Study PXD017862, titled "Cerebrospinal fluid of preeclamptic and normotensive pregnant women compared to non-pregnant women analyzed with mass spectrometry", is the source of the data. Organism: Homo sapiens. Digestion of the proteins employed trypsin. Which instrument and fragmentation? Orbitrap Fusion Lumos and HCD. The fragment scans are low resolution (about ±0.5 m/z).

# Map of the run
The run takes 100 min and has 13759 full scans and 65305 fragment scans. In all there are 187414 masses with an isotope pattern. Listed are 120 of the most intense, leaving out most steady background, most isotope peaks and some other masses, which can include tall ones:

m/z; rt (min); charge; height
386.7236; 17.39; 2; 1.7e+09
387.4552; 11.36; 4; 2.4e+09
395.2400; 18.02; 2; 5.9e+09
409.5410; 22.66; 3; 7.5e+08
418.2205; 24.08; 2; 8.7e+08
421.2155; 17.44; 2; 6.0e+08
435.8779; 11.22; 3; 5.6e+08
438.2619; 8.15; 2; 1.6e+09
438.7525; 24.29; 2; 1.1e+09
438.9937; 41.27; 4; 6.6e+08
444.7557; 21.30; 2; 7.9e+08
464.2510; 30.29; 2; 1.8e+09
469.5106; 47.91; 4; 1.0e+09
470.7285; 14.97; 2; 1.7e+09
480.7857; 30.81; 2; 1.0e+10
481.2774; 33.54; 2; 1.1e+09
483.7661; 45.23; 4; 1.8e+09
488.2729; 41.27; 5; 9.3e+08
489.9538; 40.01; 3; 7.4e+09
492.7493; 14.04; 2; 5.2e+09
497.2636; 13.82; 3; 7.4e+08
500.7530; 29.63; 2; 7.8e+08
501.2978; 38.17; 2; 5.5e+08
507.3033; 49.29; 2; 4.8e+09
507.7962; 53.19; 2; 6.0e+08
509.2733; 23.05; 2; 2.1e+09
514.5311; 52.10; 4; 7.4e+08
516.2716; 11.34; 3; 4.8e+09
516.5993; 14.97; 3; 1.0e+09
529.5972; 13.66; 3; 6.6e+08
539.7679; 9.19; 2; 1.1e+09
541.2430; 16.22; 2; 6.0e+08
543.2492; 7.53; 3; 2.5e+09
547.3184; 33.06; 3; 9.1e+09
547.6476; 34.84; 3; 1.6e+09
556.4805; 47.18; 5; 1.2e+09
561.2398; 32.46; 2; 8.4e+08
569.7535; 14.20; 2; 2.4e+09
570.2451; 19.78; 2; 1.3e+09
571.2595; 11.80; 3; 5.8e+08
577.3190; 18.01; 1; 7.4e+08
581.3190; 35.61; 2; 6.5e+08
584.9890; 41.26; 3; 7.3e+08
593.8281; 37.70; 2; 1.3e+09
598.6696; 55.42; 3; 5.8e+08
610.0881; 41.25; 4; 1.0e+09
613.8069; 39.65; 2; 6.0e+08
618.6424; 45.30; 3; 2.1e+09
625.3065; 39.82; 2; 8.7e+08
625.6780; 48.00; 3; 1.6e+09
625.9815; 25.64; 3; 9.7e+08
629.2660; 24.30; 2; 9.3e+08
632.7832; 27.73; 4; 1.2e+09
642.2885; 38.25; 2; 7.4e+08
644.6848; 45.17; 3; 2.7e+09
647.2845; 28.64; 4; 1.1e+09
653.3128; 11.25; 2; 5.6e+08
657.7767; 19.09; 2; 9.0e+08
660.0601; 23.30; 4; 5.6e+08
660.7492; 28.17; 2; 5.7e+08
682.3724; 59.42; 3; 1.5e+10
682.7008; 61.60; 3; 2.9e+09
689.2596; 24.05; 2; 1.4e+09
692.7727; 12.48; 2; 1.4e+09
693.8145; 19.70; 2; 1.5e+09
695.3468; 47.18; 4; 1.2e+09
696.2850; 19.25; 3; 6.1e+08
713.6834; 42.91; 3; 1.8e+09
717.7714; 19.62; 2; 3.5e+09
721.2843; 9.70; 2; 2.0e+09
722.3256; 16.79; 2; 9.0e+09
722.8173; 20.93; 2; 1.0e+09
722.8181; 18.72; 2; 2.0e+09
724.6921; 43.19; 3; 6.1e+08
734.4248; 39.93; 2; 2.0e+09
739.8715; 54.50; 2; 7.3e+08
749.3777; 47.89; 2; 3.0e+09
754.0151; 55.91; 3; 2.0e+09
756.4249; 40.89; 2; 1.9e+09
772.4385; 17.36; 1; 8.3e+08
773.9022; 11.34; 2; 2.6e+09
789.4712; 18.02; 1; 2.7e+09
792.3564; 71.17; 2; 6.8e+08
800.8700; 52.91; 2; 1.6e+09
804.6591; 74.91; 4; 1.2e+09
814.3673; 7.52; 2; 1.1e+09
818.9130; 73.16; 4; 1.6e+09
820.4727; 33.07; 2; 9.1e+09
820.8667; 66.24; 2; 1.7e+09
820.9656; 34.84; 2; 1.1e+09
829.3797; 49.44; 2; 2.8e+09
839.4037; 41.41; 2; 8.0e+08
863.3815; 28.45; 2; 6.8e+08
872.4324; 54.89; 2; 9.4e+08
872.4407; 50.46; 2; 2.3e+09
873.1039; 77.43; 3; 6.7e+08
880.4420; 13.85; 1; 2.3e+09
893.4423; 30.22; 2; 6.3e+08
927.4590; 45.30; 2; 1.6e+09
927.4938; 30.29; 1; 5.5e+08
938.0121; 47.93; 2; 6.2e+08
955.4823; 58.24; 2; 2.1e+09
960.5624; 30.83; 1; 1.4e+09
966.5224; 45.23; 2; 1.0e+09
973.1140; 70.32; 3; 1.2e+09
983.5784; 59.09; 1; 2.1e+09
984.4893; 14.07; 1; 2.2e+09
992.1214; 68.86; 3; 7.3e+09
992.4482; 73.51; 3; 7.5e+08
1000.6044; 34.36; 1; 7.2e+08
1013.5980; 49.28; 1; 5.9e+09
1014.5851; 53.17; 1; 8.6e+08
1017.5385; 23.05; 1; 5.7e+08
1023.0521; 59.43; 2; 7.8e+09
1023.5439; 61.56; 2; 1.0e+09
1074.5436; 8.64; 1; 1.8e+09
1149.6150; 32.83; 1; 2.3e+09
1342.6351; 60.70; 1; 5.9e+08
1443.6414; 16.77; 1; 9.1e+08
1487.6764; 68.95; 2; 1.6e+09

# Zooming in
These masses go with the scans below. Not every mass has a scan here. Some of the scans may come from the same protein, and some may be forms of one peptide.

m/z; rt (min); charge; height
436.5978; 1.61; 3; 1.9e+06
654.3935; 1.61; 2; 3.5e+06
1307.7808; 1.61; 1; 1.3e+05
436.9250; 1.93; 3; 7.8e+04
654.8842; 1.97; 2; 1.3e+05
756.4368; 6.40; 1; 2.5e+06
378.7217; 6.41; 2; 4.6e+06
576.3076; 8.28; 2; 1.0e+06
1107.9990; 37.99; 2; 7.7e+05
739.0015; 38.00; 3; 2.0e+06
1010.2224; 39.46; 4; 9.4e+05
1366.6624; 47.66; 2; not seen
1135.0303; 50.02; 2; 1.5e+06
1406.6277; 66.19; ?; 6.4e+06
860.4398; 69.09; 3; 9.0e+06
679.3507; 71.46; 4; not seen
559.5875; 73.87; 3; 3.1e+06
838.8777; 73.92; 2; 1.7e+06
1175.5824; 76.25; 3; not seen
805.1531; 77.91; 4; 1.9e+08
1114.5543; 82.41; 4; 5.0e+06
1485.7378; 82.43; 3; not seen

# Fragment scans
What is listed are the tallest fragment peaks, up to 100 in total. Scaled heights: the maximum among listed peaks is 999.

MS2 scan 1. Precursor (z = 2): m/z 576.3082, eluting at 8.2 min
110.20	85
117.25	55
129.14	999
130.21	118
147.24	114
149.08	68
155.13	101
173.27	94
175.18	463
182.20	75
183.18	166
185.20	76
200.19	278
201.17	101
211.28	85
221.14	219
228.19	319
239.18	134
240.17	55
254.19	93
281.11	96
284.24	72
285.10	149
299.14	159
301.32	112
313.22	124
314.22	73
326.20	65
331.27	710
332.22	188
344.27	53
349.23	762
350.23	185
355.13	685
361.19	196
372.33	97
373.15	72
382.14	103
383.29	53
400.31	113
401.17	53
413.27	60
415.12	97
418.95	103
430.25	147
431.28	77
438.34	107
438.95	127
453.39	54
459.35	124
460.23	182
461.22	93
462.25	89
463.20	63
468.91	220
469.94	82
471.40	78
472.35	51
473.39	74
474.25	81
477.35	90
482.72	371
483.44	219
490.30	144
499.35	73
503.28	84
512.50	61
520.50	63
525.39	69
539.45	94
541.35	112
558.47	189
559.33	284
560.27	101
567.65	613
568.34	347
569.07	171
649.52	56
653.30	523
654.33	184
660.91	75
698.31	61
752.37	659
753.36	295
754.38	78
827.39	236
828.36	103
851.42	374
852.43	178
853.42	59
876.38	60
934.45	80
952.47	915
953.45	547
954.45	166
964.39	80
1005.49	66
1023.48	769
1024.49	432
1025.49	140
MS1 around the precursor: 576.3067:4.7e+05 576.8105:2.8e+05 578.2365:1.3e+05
Candidates, best first: {"KATVVYQ[Deamidated]GER": "98%"}
Source protein: Beta-2-glycoprotein 1 (APOH, P02749)
Marked peaks: {"y1": 175.18, "b2-18": 182.20, "b2-17": 183.18, "b2": 200.19, "b3-17": 284.24, "b3": 301.32, "y3": 361.19, "a4": 372.33, "b4": 400.31, "a5": 471.40, "y4": 490.30, "b5": 499.35, "y9^2": 512.50, "prec-18^2": 567.65, "y5": 653.30, "y5 M+1": 654.33, "y6": 752.37, "y6 M+1": 753.36, "y7": 851.42, "y7 M+1": 852.43, "y8-18": 934.45, "y8": 952.47, "y8 M+1": 953.45, "y9-18": 1005.49, "y9": 1023.48, "y9 M+1": 1024.49}

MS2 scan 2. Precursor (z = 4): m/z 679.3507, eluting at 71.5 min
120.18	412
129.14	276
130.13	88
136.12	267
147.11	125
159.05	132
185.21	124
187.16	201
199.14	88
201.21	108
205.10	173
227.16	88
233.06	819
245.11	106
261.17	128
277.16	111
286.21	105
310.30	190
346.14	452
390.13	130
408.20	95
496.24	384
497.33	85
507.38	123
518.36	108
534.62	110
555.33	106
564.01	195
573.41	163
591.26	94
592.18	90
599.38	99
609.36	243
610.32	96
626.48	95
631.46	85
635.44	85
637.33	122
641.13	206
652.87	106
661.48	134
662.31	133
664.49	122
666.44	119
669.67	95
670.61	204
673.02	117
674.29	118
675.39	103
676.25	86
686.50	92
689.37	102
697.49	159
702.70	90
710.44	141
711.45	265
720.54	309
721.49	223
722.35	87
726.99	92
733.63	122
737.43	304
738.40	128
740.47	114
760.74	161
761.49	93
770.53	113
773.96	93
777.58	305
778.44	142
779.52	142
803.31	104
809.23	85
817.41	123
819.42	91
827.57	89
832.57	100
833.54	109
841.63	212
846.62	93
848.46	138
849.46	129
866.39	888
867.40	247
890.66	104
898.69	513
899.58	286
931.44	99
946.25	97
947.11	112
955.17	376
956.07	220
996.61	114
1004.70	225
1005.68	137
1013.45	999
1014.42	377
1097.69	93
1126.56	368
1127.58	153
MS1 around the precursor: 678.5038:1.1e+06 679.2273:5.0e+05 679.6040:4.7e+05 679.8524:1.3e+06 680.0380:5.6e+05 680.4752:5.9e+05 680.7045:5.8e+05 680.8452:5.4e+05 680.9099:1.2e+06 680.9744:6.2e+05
Candidates, best first: {"EDYLSVVLNQLC[Carbamidomethyl]VLHEKTPVSDR": "99%"}
Source protein: Albumin (ALB, P02768)
Marked peaks: {"Imm-Y": 136.12, "b2": 245.11, "b3-18": 390.13, "b3": 408.20, "y5": 573.41, "y11^2": 641.13, "y6": 674.29, "y12^2": 720.54, "y13^2": 777.58, "y14^2": 841.63, "y15^2": 898.69, "y8": 931.44, "y16^2": 955.17, "y17^2": 1004.70, "y19^2": 1097.69}

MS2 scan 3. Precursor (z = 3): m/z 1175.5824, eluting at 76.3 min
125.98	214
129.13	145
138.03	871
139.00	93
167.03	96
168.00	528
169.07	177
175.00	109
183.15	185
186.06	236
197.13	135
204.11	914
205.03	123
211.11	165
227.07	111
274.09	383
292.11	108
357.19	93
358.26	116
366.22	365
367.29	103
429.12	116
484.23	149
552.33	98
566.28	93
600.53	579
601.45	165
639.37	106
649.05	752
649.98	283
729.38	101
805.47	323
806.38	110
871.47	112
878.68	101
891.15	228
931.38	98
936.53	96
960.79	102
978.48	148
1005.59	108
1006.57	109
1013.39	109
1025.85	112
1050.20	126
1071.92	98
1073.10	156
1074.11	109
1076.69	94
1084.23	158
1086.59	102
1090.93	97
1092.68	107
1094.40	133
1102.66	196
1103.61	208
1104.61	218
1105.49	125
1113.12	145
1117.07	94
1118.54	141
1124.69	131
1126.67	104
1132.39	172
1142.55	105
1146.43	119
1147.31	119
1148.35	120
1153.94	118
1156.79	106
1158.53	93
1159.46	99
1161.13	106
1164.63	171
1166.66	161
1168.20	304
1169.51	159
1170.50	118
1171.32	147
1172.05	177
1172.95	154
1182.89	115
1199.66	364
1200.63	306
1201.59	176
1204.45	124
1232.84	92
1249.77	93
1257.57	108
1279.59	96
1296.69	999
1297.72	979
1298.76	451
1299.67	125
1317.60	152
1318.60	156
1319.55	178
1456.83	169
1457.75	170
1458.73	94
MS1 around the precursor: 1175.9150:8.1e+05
Candidates, best first: unknown

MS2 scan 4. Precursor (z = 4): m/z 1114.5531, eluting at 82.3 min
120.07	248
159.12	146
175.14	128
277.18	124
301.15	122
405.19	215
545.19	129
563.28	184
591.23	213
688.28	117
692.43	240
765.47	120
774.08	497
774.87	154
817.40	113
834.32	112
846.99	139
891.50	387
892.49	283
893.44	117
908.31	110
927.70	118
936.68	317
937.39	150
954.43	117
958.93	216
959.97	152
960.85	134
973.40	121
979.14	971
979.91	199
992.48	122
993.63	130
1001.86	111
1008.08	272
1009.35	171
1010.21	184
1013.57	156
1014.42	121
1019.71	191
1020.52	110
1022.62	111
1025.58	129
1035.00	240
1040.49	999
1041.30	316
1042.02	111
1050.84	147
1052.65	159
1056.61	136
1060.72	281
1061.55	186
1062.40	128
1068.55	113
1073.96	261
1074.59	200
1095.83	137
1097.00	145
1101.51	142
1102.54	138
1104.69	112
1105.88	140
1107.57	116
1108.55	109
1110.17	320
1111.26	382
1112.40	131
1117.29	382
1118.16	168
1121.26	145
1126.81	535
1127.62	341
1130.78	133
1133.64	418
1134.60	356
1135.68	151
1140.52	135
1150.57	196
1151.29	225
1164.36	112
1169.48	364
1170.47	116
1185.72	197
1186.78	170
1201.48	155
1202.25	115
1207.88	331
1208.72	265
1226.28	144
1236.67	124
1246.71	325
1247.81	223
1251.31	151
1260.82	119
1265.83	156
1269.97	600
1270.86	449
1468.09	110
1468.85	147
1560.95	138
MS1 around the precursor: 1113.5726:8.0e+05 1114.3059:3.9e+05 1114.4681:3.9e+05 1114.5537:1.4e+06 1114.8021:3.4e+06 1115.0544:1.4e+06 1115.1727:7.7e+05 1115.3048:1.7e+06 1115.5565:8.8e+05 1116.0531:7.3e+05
Candidates, best first: {"AGFEWNEDGAGTTPSPGLQ[Deamidated]PAHLTFPLDYHLNQPFIFVLR picked at isotope +1": "85%", "anything else": "15%"}
Source protein: Pigment epithelium-derived factor (SERPINF1, P36955)
Marked peaks: {"Imm-F": 120.07, "Imm-W": 159.12, "y1": 175.14, "b4": 405.19, "b5": 591.23, "b6-17": 688.28, "y11^2": 692.43, "y12^2": 774.08, "b7-17": 817.40, "b7": 834.32, "y21^3": 846.99, "y7": 891.50, "y7 M+1": 892.49, "y15^2": 936.68, "y25^3": 979.14, "y16^2": 1010.21, "y8": 1019.71, "y8 M+1": 1020.52, "y27^3": 1040.49, "y17^2": 1060.72, "prec-18^4": 1110.17, "b22^2": 1111.26, "y30^3": 1126.81, "y9": 1133.64, "y9 M+1": 1134.60, "y31^3": 1150.57, "y32^3": 1169.48, "y19^2": 1185.72, "y33^3": 1207.88, "y10": 1246.71, "y10 M+1": 1247.81, "y21^2": 1269.97, "y25^2": 1468.09}

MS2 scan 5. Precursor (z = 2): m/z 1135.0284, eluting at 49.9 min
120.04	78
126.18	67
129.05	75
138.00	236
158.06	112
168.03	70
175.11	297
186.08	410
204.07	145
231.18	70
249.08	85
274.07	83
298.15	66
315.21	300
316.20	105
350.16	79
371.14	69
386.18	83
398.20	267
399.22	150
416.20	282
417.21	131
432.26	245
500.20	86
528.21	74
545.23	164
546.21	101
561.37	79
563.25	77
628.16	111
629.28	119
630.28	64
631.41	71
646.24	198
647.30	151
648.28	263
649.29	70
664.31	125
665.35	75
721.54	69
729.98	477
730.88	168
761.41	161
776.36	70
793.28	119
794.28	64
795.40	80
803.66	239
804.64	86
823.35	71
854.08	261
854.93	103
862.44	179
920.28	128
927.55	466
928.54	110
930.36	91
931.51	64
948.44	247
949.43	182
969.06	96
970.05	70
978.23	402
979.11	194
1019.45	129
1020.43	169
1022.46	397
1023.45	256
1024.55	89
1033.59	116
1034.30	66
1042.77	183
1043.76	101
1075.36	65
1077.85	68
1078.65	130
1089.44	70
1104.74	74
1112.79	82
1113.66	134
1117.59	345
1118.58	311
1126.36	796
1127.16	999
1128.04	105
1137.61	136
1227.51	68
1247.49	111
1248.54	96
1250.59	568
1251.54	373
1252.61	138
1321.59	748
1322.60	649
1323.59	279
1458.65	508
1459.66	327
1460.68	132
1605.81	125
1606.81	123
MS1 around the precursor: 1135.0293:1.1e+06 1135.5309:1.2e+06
Candidates, best first: {"NAETFTFHADIC[Carbamidomethyl]TLSEKER": "98%"}
Source protein: Albumin (ALB, P02768)
Marked peaks: {"Imm-F": 120.04, "a2 or y1-17": 158.06, "b2-18": 168.03, "y1": 175.11, "b2": 186.08, "b3-17": 298.15, "b3": 315.21, "b4-18": 398.20, "b4": 416.20, "y3": 432.26, "b5-18": 545.23, "y4": 561.37, "b5": 563.25, "y5-17": 631.41, "b6-18": 646.24, "y5": 648.28, "y5 M+1": 649.29, "b6": 664.31, "y12^2": 729.98, "y6": 761.41, "b7-18": 793.28, "y13^2": 803.66, "y14^2": 854.08, "y7": 862.44, "y15^2": 927.55, "b8-18": 930.36, "b8": 948.44, "b8 M+1": 949.43, "y16-18^2": 969.06, "y16^2": 978.23, "b9": 1019.45, "y8": 1022.46, "y8 M+1": 1023.45, "y17-18^2": 1033.59, "y17^2": 1042.77, "y18^2": 1077.85, "prec-18^2": 1126.36, "b11": 1247.49, "b11 M+1": 1248.54, "y10": 1250.59, "y10 M+1": 1251.54, "y11": 1321.59, "y11 M+1": 1322.60, "y12": 1458.65, "y12 M+1": 1459.66, "y13": 1605.81, "y13 M+1": 1606.81}

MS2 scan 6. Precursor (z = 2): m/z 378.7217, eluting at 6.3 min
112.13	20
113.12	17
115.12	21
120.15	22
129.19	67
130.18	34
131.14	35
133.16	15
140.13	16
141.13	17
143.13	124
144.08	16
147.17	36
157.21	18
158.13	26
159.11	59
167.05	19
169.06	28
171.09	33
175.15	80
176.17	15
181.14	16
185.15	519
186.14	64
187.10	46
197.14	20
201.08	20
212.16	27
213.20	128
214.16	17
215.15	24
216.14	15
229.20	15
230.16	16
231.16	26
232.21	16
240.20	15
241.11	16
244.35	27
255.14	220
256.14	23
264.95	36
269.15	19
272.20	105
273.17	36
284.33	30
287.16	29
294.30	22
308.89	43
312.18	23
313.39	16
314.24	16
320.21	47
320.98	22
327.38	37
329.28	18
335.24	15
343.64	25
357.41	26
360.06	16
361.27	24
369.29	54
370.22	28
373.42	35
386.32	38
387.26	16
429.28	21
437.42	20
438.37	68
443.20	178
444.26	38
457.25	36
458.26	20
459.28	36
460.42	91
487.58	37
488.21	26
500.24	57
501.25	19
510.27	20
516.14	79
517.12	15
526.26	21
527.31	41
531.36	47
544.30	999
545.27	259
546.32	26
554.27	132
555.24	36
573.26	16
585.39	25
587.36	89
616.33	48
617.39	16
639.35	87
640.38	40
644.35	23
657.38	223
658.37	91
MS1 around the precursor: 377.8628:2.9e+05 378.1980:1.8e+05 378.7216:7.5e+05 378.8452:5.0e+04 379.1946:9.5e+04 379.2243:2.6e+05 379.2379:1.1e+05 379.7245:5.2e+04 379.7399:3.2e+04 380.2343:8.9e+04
Candidates, best first: {"VLTGNPR": "95%"}
Source protein: Pigment epithelium-derived factor (SERPINF1, P36955)
Marked peaks: {"y1-17": 158.13, "y1": 175.15, "a2": 185.15, "b2": 213.20, "y2-17": 255.14, "y2": 272.20, "y3": 386.32, "y4": 443.20, "y4 M+1": 444.26, "y5-18": 526.26, "y5-17": 527.31, "y5": 544.30, "y5 M+1": 545.27, "y6-18": 639.35, "y6": 657.38, "y6 M+1": 658.37}

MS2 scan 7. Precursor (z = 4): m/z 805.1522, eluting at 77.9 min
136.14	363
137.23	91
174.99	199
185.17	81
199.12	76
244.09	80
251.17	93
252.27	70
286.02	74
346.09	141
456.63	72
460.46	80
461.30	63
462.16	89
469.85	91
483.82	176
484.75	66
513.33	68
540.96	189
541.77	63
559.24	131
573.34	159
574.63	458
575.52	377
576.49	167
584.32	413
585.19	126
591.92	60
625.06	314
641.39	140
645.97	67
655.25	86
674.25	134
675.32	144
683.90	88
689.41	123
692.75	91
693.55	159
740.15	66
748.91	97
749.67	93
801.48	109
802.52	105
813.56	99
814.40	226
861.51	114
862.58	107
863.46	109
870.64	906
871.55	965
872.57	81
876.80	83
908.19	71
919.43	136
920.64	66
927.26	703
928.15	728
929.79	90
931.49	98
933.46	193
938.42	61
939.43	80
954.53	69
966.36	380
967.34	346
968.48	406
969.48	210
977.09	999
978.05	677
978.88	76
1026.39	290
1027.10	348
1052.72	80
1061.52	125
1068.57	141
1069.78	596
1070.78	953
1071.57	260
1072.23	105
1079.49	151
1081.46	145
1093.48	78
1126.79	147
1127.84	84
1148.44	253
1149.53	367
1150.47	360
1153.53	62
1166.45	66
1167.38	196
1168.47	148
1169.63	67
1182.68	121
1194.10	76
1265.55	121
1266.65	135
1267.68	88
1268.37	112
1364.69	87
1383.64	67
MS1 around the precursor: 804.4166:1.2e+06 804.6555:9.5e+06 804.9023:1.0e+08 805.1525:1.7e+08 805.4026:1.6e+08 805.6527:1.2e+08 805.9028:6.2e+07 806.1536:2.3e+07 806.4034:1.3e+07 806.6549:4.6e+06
Candidates, best first: {"VHHGEELHMPITVIWGVSPEDNGNPLNPK picked at isotope +1": "60%", "VHHGEELHMPITVIWGVSPEDN[Deamidated]GNPLNPK": "10%", "anything else": "30%"}
Source protein: Protein dispatched homolog 1 (DISP1, Q96F81), if the peptide is right
Marked peaks (best match): {"y2": 244.09, "a3": 346.09, "b10^2": 584.32, "b18^3": 675.32, "b6": 689.41, "b16^2": 919.43, "y25^3": 929.79, "b8": 939.43, "y9": 968.48, "y9 M+1": 969.48, "y10-18": 1079.49, "b10-18": 1149.53, "b10": 1167.38, "b10 M+1": 1168.47, "b21^2": 1182.68, "b23^2": 1268.37}

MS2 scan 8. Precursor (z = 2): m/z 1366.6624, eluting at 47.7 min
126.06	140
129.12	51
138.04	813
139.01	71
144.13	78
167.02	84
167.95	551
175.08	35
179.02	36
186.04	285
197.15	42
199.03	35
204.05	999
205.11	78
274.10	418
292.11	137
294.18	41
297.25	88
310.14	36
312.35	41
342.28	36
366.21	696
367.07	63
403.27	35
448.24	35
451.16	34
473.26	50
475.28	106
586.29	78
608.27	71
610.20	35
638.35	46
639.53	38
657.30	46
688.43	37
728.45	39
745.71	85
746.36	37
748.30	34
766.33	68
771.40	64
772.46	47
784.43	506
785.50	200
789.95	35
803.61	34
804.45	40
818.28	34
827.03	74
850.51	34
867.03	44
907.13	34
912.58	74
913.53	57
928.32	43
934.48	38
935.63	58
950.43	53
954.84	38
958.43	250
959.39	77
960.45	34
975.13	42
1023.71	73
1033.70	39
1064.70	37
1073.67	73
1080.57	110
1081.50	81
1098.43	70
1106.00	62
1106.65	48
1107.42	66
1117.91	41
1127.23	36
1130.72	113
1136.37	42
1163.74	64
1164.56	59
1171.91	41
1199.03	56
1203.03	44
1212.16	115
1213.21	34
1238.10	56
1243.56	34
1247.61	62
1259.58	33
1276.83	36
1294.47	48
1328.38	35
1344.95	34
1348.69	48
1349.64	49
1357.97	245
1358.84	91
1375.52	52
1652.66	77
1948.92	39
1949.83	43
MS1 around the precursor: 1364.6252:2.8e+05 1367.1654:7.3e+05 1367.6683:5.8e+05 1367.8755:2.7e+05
Candidates, best first: no peptide assigned

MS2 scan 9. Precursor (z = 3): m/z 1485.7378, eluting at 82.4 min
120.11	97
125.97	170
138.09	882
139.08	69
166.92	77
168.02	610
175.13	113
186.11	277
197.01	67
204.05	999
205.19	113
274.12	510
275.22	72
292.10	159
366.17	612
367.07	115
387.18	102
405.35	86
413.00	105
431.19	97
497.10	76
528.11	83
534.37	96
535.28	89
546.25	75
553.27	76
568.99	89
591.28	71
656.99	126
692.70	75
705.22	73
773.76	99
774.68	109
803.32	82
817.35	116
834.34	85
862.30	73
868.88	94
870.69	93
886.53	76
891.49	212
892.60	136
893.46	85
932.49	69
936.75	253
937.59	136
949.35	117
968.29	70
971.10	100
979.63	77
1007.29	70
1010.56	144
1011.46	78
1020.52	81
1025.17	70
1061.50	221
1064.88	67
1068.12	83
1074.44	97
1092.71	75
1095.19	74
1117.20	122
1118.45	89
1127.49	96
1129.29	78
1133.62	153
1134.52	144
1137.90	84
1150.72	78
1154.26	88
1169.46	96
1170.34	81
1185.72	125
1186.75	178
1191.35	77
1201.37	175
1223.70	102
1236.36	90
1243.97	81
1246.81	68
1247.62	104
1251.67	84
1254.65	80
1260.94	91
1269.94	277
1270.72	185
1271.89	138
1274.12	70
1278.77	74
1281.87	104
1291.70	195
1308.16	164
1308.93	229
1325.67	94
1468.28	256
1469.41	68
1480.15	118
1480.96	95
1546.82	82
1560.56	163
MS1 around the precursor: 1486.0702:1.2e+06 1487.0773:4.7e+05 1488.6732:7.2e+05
Candidates, best first: {"AGFEWNEDGAGTTPSPGLQ[Deamidated]PAHLTFPLDYHLNQPFIFVLR picked at isotope +1": "55%", "AGFEWNEDGAGTTPSPGLQPAHLTFPLDYHLNQ[Deamidated]PFIFVLR picked at isotope +1": "30%", "anything else": "15%"}
Source protein: Pigment epithelium-derived factor (SERPINF1, P36955), if the peptide is right
Marked peaks (best match): {"Imm-F": 120.11, "y1": 175.13, "y3 or b4-18": 387.18, "b4": 405.35, "y4": 534.37, "b5": 591.28, "y11^2": 692.70, "b6": 705.22, "b7-17": 817.35, "b7": 834.34, "y7": 891.49, "y7 M+1": 892.60, "y15^2": 936.75, "b8": 949.35, "b20^2": 1007.29, "y9": 1133.62, "y32^3": 1169.46, "y19^2": 1185.72, "y10": 1246.81, "y21^2 or b35^3": 1269.94, "y25^2": 1468.28, "y12": 1546.82}

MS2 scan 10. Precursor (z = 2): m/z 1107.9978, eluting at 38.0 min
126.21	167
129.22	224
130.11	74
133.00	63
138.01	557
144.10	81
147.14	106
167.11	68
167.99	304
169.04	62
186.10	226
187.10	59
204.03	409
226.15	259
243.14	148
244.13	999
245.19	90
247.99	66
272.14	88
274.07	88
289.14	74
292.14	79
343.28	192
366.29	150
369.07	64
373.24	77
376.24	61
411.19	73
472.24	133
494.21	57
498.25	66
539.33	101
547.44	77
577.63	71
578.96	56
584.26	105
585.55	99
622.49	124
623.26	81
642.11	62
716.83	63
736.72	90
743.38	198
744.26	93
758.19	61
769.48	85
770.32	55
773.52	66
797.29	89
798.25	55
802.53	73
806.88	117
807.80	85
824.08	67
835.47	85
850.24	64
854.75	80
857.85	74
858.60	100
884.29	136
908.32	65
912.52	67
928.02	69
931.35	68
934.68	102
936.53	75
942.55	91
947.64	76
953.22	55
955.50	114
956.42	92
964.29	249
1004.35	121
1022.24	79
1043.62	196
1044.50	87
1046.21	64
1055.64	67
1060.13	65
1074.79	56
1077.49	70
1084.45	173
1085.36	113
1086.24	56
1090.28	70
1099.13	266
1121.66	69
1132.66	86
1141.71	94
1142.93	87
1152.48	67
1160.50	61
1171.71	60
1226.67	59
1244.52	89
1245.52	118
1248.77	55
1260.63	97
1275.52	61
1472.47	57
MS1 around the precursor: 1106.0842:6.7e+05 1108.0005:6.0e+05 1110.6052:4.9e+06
Candidates, best first: {"KC[Carbamidomethyl]SYTEDAQ[Deamidated]C[Carbamidomethyl]IDGTIEVPK": "98%"}
Source protein: Beta-2-glycoprotein 1 (APOH, P02749)
Marked peaks: {"y1": 147.14, "y2-18": 226.15, "y2": 244.13, "b2-17": 272.14, "b2": 289.14, "y3": 343.28, "b3": 376.24, "y4": 472.24, "b4": 539.33, "y7": 743.38, "y7 M+1": 744.26, "y8": 858.60, "b7": 884.29, "b8": 955.50, "b9": 1084.45, "b9 M+1": 1085.36, "prec-18^2": 1099.13, "b10": 1244.52, "y11": 1260.63, "b12": 1472.47}

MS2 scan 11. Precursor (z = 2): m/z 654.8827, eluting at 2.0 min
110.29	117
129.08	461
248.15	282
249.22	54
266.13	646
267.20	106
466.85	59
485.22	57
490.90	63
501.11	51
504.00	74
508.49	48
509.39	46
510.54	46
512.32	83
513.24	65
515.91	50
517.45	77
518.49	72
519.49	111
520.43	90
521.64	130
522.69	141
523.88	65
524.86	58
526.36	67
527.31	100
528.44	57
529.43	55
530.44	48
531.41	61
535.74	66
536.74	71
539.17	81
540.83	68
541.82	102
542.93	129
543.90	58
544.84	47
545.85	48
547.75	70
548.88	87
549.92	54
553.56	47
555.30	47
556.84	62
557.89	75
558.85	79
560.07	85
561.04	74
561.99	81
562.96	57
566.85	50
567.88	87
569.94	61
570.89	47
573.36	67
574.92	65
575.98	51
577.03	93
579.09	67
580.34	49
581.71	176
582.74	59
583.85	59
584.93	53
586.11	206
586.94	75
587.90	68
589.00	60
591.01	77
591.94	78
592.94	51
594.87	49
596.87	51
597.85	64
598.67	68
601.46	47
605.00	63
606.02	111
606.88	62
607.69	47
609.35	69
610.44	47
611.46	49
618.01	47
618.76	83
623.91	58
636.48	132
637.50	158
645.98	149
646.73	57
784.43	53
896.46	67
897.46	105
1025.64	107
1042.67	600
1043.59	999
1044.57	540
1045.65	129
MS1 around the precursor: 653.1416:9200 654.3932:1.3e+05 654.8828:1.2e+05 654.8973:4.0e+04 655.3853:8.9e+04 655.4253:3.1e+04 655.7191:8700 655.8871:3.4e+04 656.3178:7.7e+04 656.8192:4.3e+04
Candidates, best first: {"HKPKATKEQ[Deamidated]LK": "70%", "HKPKATKEQLK picked at isotope +1": "5%", "anything else": "25%"}
Source protein: Albumin (ALB, P02768), if the peptide is right
Marked peaks (best match): {"y1-18": 129.08, "b2-18": 248.15, "b2": 266.13, "y9^2": 522.69, "prec-18^2": 645.98, "y9-18": 1025.64, "y9": 1043.59, "y9 M+1": 1044.57}

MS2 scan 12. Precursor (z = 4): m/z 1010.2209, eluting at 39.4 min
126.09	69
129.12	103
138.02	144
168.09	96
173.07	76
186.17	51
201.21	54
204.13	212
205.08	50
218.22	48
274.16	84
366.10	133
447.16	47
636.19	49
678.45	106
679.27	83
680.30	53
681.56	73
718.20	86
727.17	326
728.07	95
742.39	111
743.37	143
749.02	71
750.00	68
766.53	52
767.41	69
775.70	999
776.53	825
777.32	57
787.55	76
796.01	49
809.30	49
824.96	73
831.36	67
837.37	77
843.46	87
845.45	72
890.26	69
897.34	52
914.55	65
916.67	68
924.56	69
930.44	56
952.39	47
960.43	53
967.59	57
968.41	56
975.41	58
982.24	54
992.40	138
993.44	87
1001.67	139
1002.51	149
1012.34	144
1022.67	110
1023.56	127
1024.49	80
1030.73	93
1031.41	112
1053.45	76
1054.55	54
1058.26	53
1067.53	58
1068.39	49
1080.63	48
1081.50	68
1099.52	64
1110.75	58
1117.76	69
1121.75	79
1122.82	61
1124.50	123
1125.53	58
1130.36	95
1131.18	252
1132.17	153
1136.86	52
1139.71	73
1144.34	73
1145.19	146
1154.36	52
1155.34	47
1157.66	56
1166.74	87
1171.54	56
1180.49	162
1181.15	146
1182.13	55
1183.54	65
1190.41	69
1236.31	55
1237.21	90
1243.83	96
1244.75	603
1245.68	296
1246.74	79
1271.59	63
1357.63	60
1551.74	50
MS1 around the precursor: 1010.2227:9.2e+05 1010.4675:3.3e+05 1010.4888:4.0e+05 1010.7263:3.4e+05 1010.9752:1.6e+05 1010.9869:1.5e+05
Candidates, best first: {"SLPMDHPDSSQHGPPFEGQSQVQ[Deamidated]PPPSQEATPLQQEK picked at isotope +1": "50%", "SLPMDHPDSSQHGPPFEGQ[Deamidated]SQVQ[Deamidated]PPPSQEATPLQQEK": "10%", "SLPMDHPDSSQHGPPFEGQSQVQPPPSQ[Deamidated]EATPLQQEK picked at isotope +1": "10%", "SLPMDHPDSSQHGPPFEGQ[Deamidated]SQVQPPPSQ[Deamidated]EATPLQQEK": "5%", "anything else": "25%"}
Source protein: Extracellular matrix protein 1 (ECM1, Q16610), if the peptide is right
Marked peaks (best match): {"y1-18": 129.12, "a2": 173.07, "b2": 201.21, "y12^2": 678.45, "y13^2": 727.17, "y6": 742.39, "y14^2": 775.70, "y7": 843.46, "y8": 914.55, "b17^2": 930.44, "b10": 1067.53, "b10 M+1": 1068.39, "b21^2": 1130.36, "y21-18^2": 1145.19, "b22^2": 1180.49, "b23^2": 1244.75}

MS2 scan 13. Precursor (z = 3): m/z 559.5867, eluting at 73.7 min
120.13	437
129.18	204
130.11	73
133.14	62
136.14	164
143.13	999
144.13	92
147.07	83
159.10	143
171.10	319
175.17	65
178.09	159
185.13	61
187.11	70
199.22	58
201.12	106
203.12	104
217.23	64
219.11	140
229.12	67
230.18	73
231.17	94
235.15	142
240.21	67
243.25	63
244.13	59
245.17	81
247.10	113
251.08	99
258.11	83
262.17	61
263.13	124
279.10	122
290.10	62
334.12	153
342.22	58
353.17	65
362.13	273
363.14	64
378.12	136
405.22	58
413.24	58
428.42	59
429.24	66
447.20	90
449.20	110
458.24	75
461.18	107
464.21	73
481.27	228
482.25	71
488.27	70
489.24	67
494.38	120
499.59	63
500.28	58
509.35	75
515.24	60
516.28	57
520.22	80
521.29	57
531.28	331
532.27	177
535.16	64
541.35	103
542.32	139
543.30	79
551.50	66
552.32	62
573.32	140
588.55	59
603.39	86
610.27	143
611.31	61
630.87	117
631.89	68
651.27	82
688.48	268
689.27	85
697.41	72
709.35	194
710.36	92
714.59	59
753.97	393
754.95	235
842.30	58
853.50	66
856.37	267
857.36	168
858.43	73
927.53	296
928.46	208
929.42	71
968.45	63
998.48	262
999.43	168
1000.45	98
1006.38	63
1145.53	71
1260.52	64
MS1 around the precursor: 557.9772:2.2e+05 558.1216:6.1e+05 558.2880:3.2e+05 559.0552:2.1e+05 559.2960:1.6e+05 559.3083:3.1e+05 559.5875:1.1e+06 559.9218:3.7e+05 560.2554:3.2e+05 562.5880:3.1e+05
Candidates, best first: {"AVMDDFAAFVEKCCK": "99%"}
Source protein: Albumin (ALB, P02768)
Marked peaks: {"Imm-F": 120.13, "y1-18": 129.18, "a2": 143.13, "y1": 147.07, "b2": 171.10, "y3": 353.17, "y4": 481.27, "y4 M+1": 482.25, "y10^2": 573.32, "y5": 610.27, "y5 M+1": 611.31, "y11^2": 630.87, "a6": 651.27, "y12^2": 688.48, "y6": 709.35, "y6 M+1": 710.36, "y13^2": 753.97, "y7": 856.37, "y7 M+1": 857.36, "y8": 927.53, "y8 M+1": 928.46, "b9": 968.45, "y9": 998.48, "y9 M+1": 999.43, "y10": 1145.53, "y11": 1260.52}

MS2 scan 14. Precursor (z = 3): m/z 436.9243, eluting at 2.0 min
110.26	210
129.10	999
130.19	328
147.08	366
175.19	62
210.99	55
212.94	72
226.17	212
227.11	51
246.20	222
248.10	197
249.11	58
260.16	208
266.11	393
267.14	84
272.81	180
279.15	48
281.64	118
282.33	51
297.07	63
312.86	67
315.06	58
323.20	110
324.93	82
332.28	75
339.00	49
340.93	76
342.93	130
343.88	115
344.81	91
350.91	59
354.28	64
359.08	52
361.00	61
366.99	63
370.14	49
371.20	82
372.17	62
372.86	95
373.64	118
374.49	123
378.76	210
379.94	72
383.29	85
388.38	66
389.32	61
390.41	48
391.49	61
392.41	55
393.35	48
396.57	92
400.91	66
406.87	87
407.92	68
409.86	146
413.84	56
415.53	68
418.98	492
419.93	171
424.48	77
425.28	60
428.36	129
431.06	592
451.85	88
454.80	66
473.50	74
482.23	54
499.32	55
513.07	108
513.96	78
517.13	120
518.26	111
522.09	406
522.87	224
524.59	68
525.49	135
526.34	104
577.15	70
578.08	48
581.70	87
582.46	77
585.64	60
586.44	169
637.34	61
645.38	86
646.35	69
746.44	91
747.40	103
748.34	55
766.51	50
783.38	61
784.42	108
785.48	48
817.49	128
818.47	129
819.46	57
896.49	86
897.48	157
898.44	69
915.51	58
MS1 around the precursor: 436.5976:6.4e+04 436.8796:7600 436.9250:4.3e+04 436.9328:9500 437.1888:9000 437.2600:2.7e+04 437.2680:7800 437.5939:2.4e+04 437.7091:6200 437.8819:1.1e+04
Candidates, best first: {"HKPKATKEQ[Deamidated]LK": "55%", "anything else": "45%"}
Source protein: Albumin (ALB, P02768), if the peptide is right
Marked peaks: {"y1-18": 129.10, "y1": 147.08, "b4^2": 246.20, "b2-18": 248.10, "y2": 260.16, "b2": 266.11, "b5-18^2": 272.81, "b5^2": 281.64, "b6^2": 332.28, "y3-18": 371.20, "y6^2": 374.49, "b7^2": 396.57, "y7^2": 409.86, "prec-18^3": 431.06, "b8-18^2": 451.85, "y9^2": 522.09, "b9^2": 525.49, "b10^2": 581.70, "y10^2": 586.44, "b6-18": 645.38, "y6": 747.40, "y6 M+1": 748.34, "y7": 818.47, "y7 M+1": 819.46}

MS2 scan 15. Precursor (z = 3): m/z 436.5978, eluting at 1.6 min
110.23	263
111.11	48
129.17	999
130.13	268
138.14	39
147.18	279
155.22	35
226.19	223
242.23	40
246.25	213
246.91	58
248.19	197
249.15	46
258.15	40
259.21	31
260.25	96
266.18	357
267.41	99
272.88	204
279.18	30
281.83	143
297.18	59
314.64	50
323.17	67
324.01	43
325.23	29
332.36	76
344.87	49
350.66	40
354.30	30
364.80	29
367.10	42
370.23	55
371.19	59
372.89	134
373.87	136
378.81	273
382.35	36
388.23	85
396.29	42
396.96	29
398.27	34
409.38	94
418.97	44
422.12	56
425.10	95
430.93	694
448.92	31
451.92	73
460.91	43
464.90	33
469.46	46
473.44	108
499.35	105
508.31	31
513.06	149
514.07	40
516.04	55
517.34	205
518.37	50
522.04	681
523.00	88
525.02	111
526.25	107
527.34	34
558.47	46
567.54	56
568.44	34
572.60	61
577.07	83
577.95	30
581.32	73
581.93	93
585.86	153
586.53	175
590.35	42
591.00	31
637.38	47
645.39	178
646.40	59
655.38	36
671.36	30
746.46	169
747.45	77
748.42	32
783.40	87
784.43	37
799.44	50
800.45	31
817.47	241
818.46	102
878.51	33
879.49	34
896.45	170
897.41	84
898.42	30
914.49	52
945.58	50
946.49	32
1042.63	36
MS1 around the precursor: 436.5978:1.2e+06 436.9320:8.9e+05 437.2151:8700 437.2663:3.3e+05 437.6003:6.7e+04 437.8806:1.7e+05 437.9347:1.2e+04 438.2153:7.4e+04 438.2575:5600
Candidates, best first: {"HKPKATKEQLK": "99%"}
Source protein: Albumin (ALB, P02768)
Marked peaks: {"y1-18": 129.17, "y1": 147.18, "y2-18": 242.23, "b4^2": 246.25, "b2-18": 248.19, "y2": 260.25, "b2": 266.18, "b5-18^2": 272.88, "b5^2": 281.83, "b6^2": 332.36, "y3-18": 370.23, "y6^2": 373.87, "y3": 388.23, "b7^2": 396.29, "y7^2": 409.38, "prec-18^3": 430.93, "b8^2": 460.91, "y8^2": 473.44, "y4-18": 499.35, "y9-18^2": 513.06, "y4": 517.34, "y4 M+1": 518.37, "y9^2": 522.04, "b9^2": 525.02, "y10-18^2": 577.07, "b10^2": 581.32, "y10^2": 585.86, "y5": 645.39, "y6": 746.46, "y6 M+1": 747.45, "y7": 817.47, "y7 M+1": 818.46, "y8": 945.58, "y8 M+1": 946.49, "y9": 1042.63}

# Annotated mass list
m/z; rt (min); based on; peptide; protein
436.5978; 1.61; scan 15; HKPKATKEQLK; ALB
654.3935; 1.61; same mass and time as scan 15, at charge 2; HKPKATKEQLK; ALB
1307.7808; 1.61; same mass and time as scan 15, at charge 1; HKPKATKEQLK; ALB
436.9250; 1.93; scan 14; HKPKATKEQ[Deamidated]LK (uncertain); ALB, if the peptide is right
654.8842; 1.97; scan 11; HKPKATKEQ[Deamidated]LK (uncertain); ALB, if the peptide is right
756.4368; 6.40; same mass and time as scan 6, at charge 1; VLTGNPR; SERPINF1
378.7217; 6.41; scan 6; VLTGNPR; SERPINF1
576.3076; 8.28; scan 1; KATVVYQ[Deamidated]GER; APOH
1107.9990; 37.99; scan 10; KC[Carbamidomethyl]SYTEDAQ[Deamidated]C[Carbamidomethyl]IDGTIEVPK; APOH
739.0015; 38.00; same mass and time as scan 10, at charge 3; KC[Carbamidomethyl]SYTEDAQ[Deamidated]C[Carbamidomethyl]IDGTIEVPK; APOH
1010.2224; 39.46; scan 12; SLPMDHPDSSQHGPPFEGQSQVQ[Deamidated]PPPSQEATPLQQEK picked at isotope +1 (only a guess); ECM1, if the peptide is right
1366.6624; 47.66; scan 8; unknown; -
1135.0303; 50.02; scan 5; NAETFTFHADIC[Carbamidomethyl]TLSEKER; ALB
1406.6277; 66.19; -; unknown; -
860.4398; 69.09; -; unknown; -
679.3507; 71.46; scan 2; EDYLSVVLNQLC[Carbamidomethyl]VLHEKTPVSDR; ALB
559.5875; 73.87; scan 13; AVMDDFAAFVEKCCK; ALB
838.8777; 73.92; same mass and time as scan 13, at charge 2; AVMDDFAAFVEKCCK; ALB
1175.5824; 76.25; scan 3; unknown; -
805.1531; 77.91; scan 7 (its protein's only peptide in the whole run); VHHGEELHMPITVIWGVSPEDNGNPLNPK picked at isotope +1 (uncertain); DISP1, if the peptide is right (rests on one peptide)
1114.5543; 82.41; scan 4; AGFEWNEDGAGTTPSPGLQ[Deamidated]PAHLTFPLDYHLNQPFIFVLR picked at isotope +1; SERPINF1
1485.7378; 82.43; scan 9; AGFEWNEDGAGTTPSPGLQ[Deamidated]PAHLTFPLDYHLNQPFIFVLR picked at isotope +1 (uncertain); SERPINF1, if the peptide is right

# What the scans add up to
- Scans 1 and 10: 2 peptides of Beta-2-glycoprotein 1 (APOH, P02749). These scans cover residues 270-279 and 306-324 of its 345 residues.
- Scans 2, 5, 13 and 15: 4 peptides of Albumin (ALB, P02768). These scans cover residues 474-496, 527-545 and 559-584 of its 609 residues. Scans 11 and 14 may belong here too.
- Scans 4 and 6: 2 peptides of Pigment epithelium-derived factor (SERPINF1, P36955). These scans cover residues 168-174 and 360-399 of its 418 residues. Scan 9 may belong here too.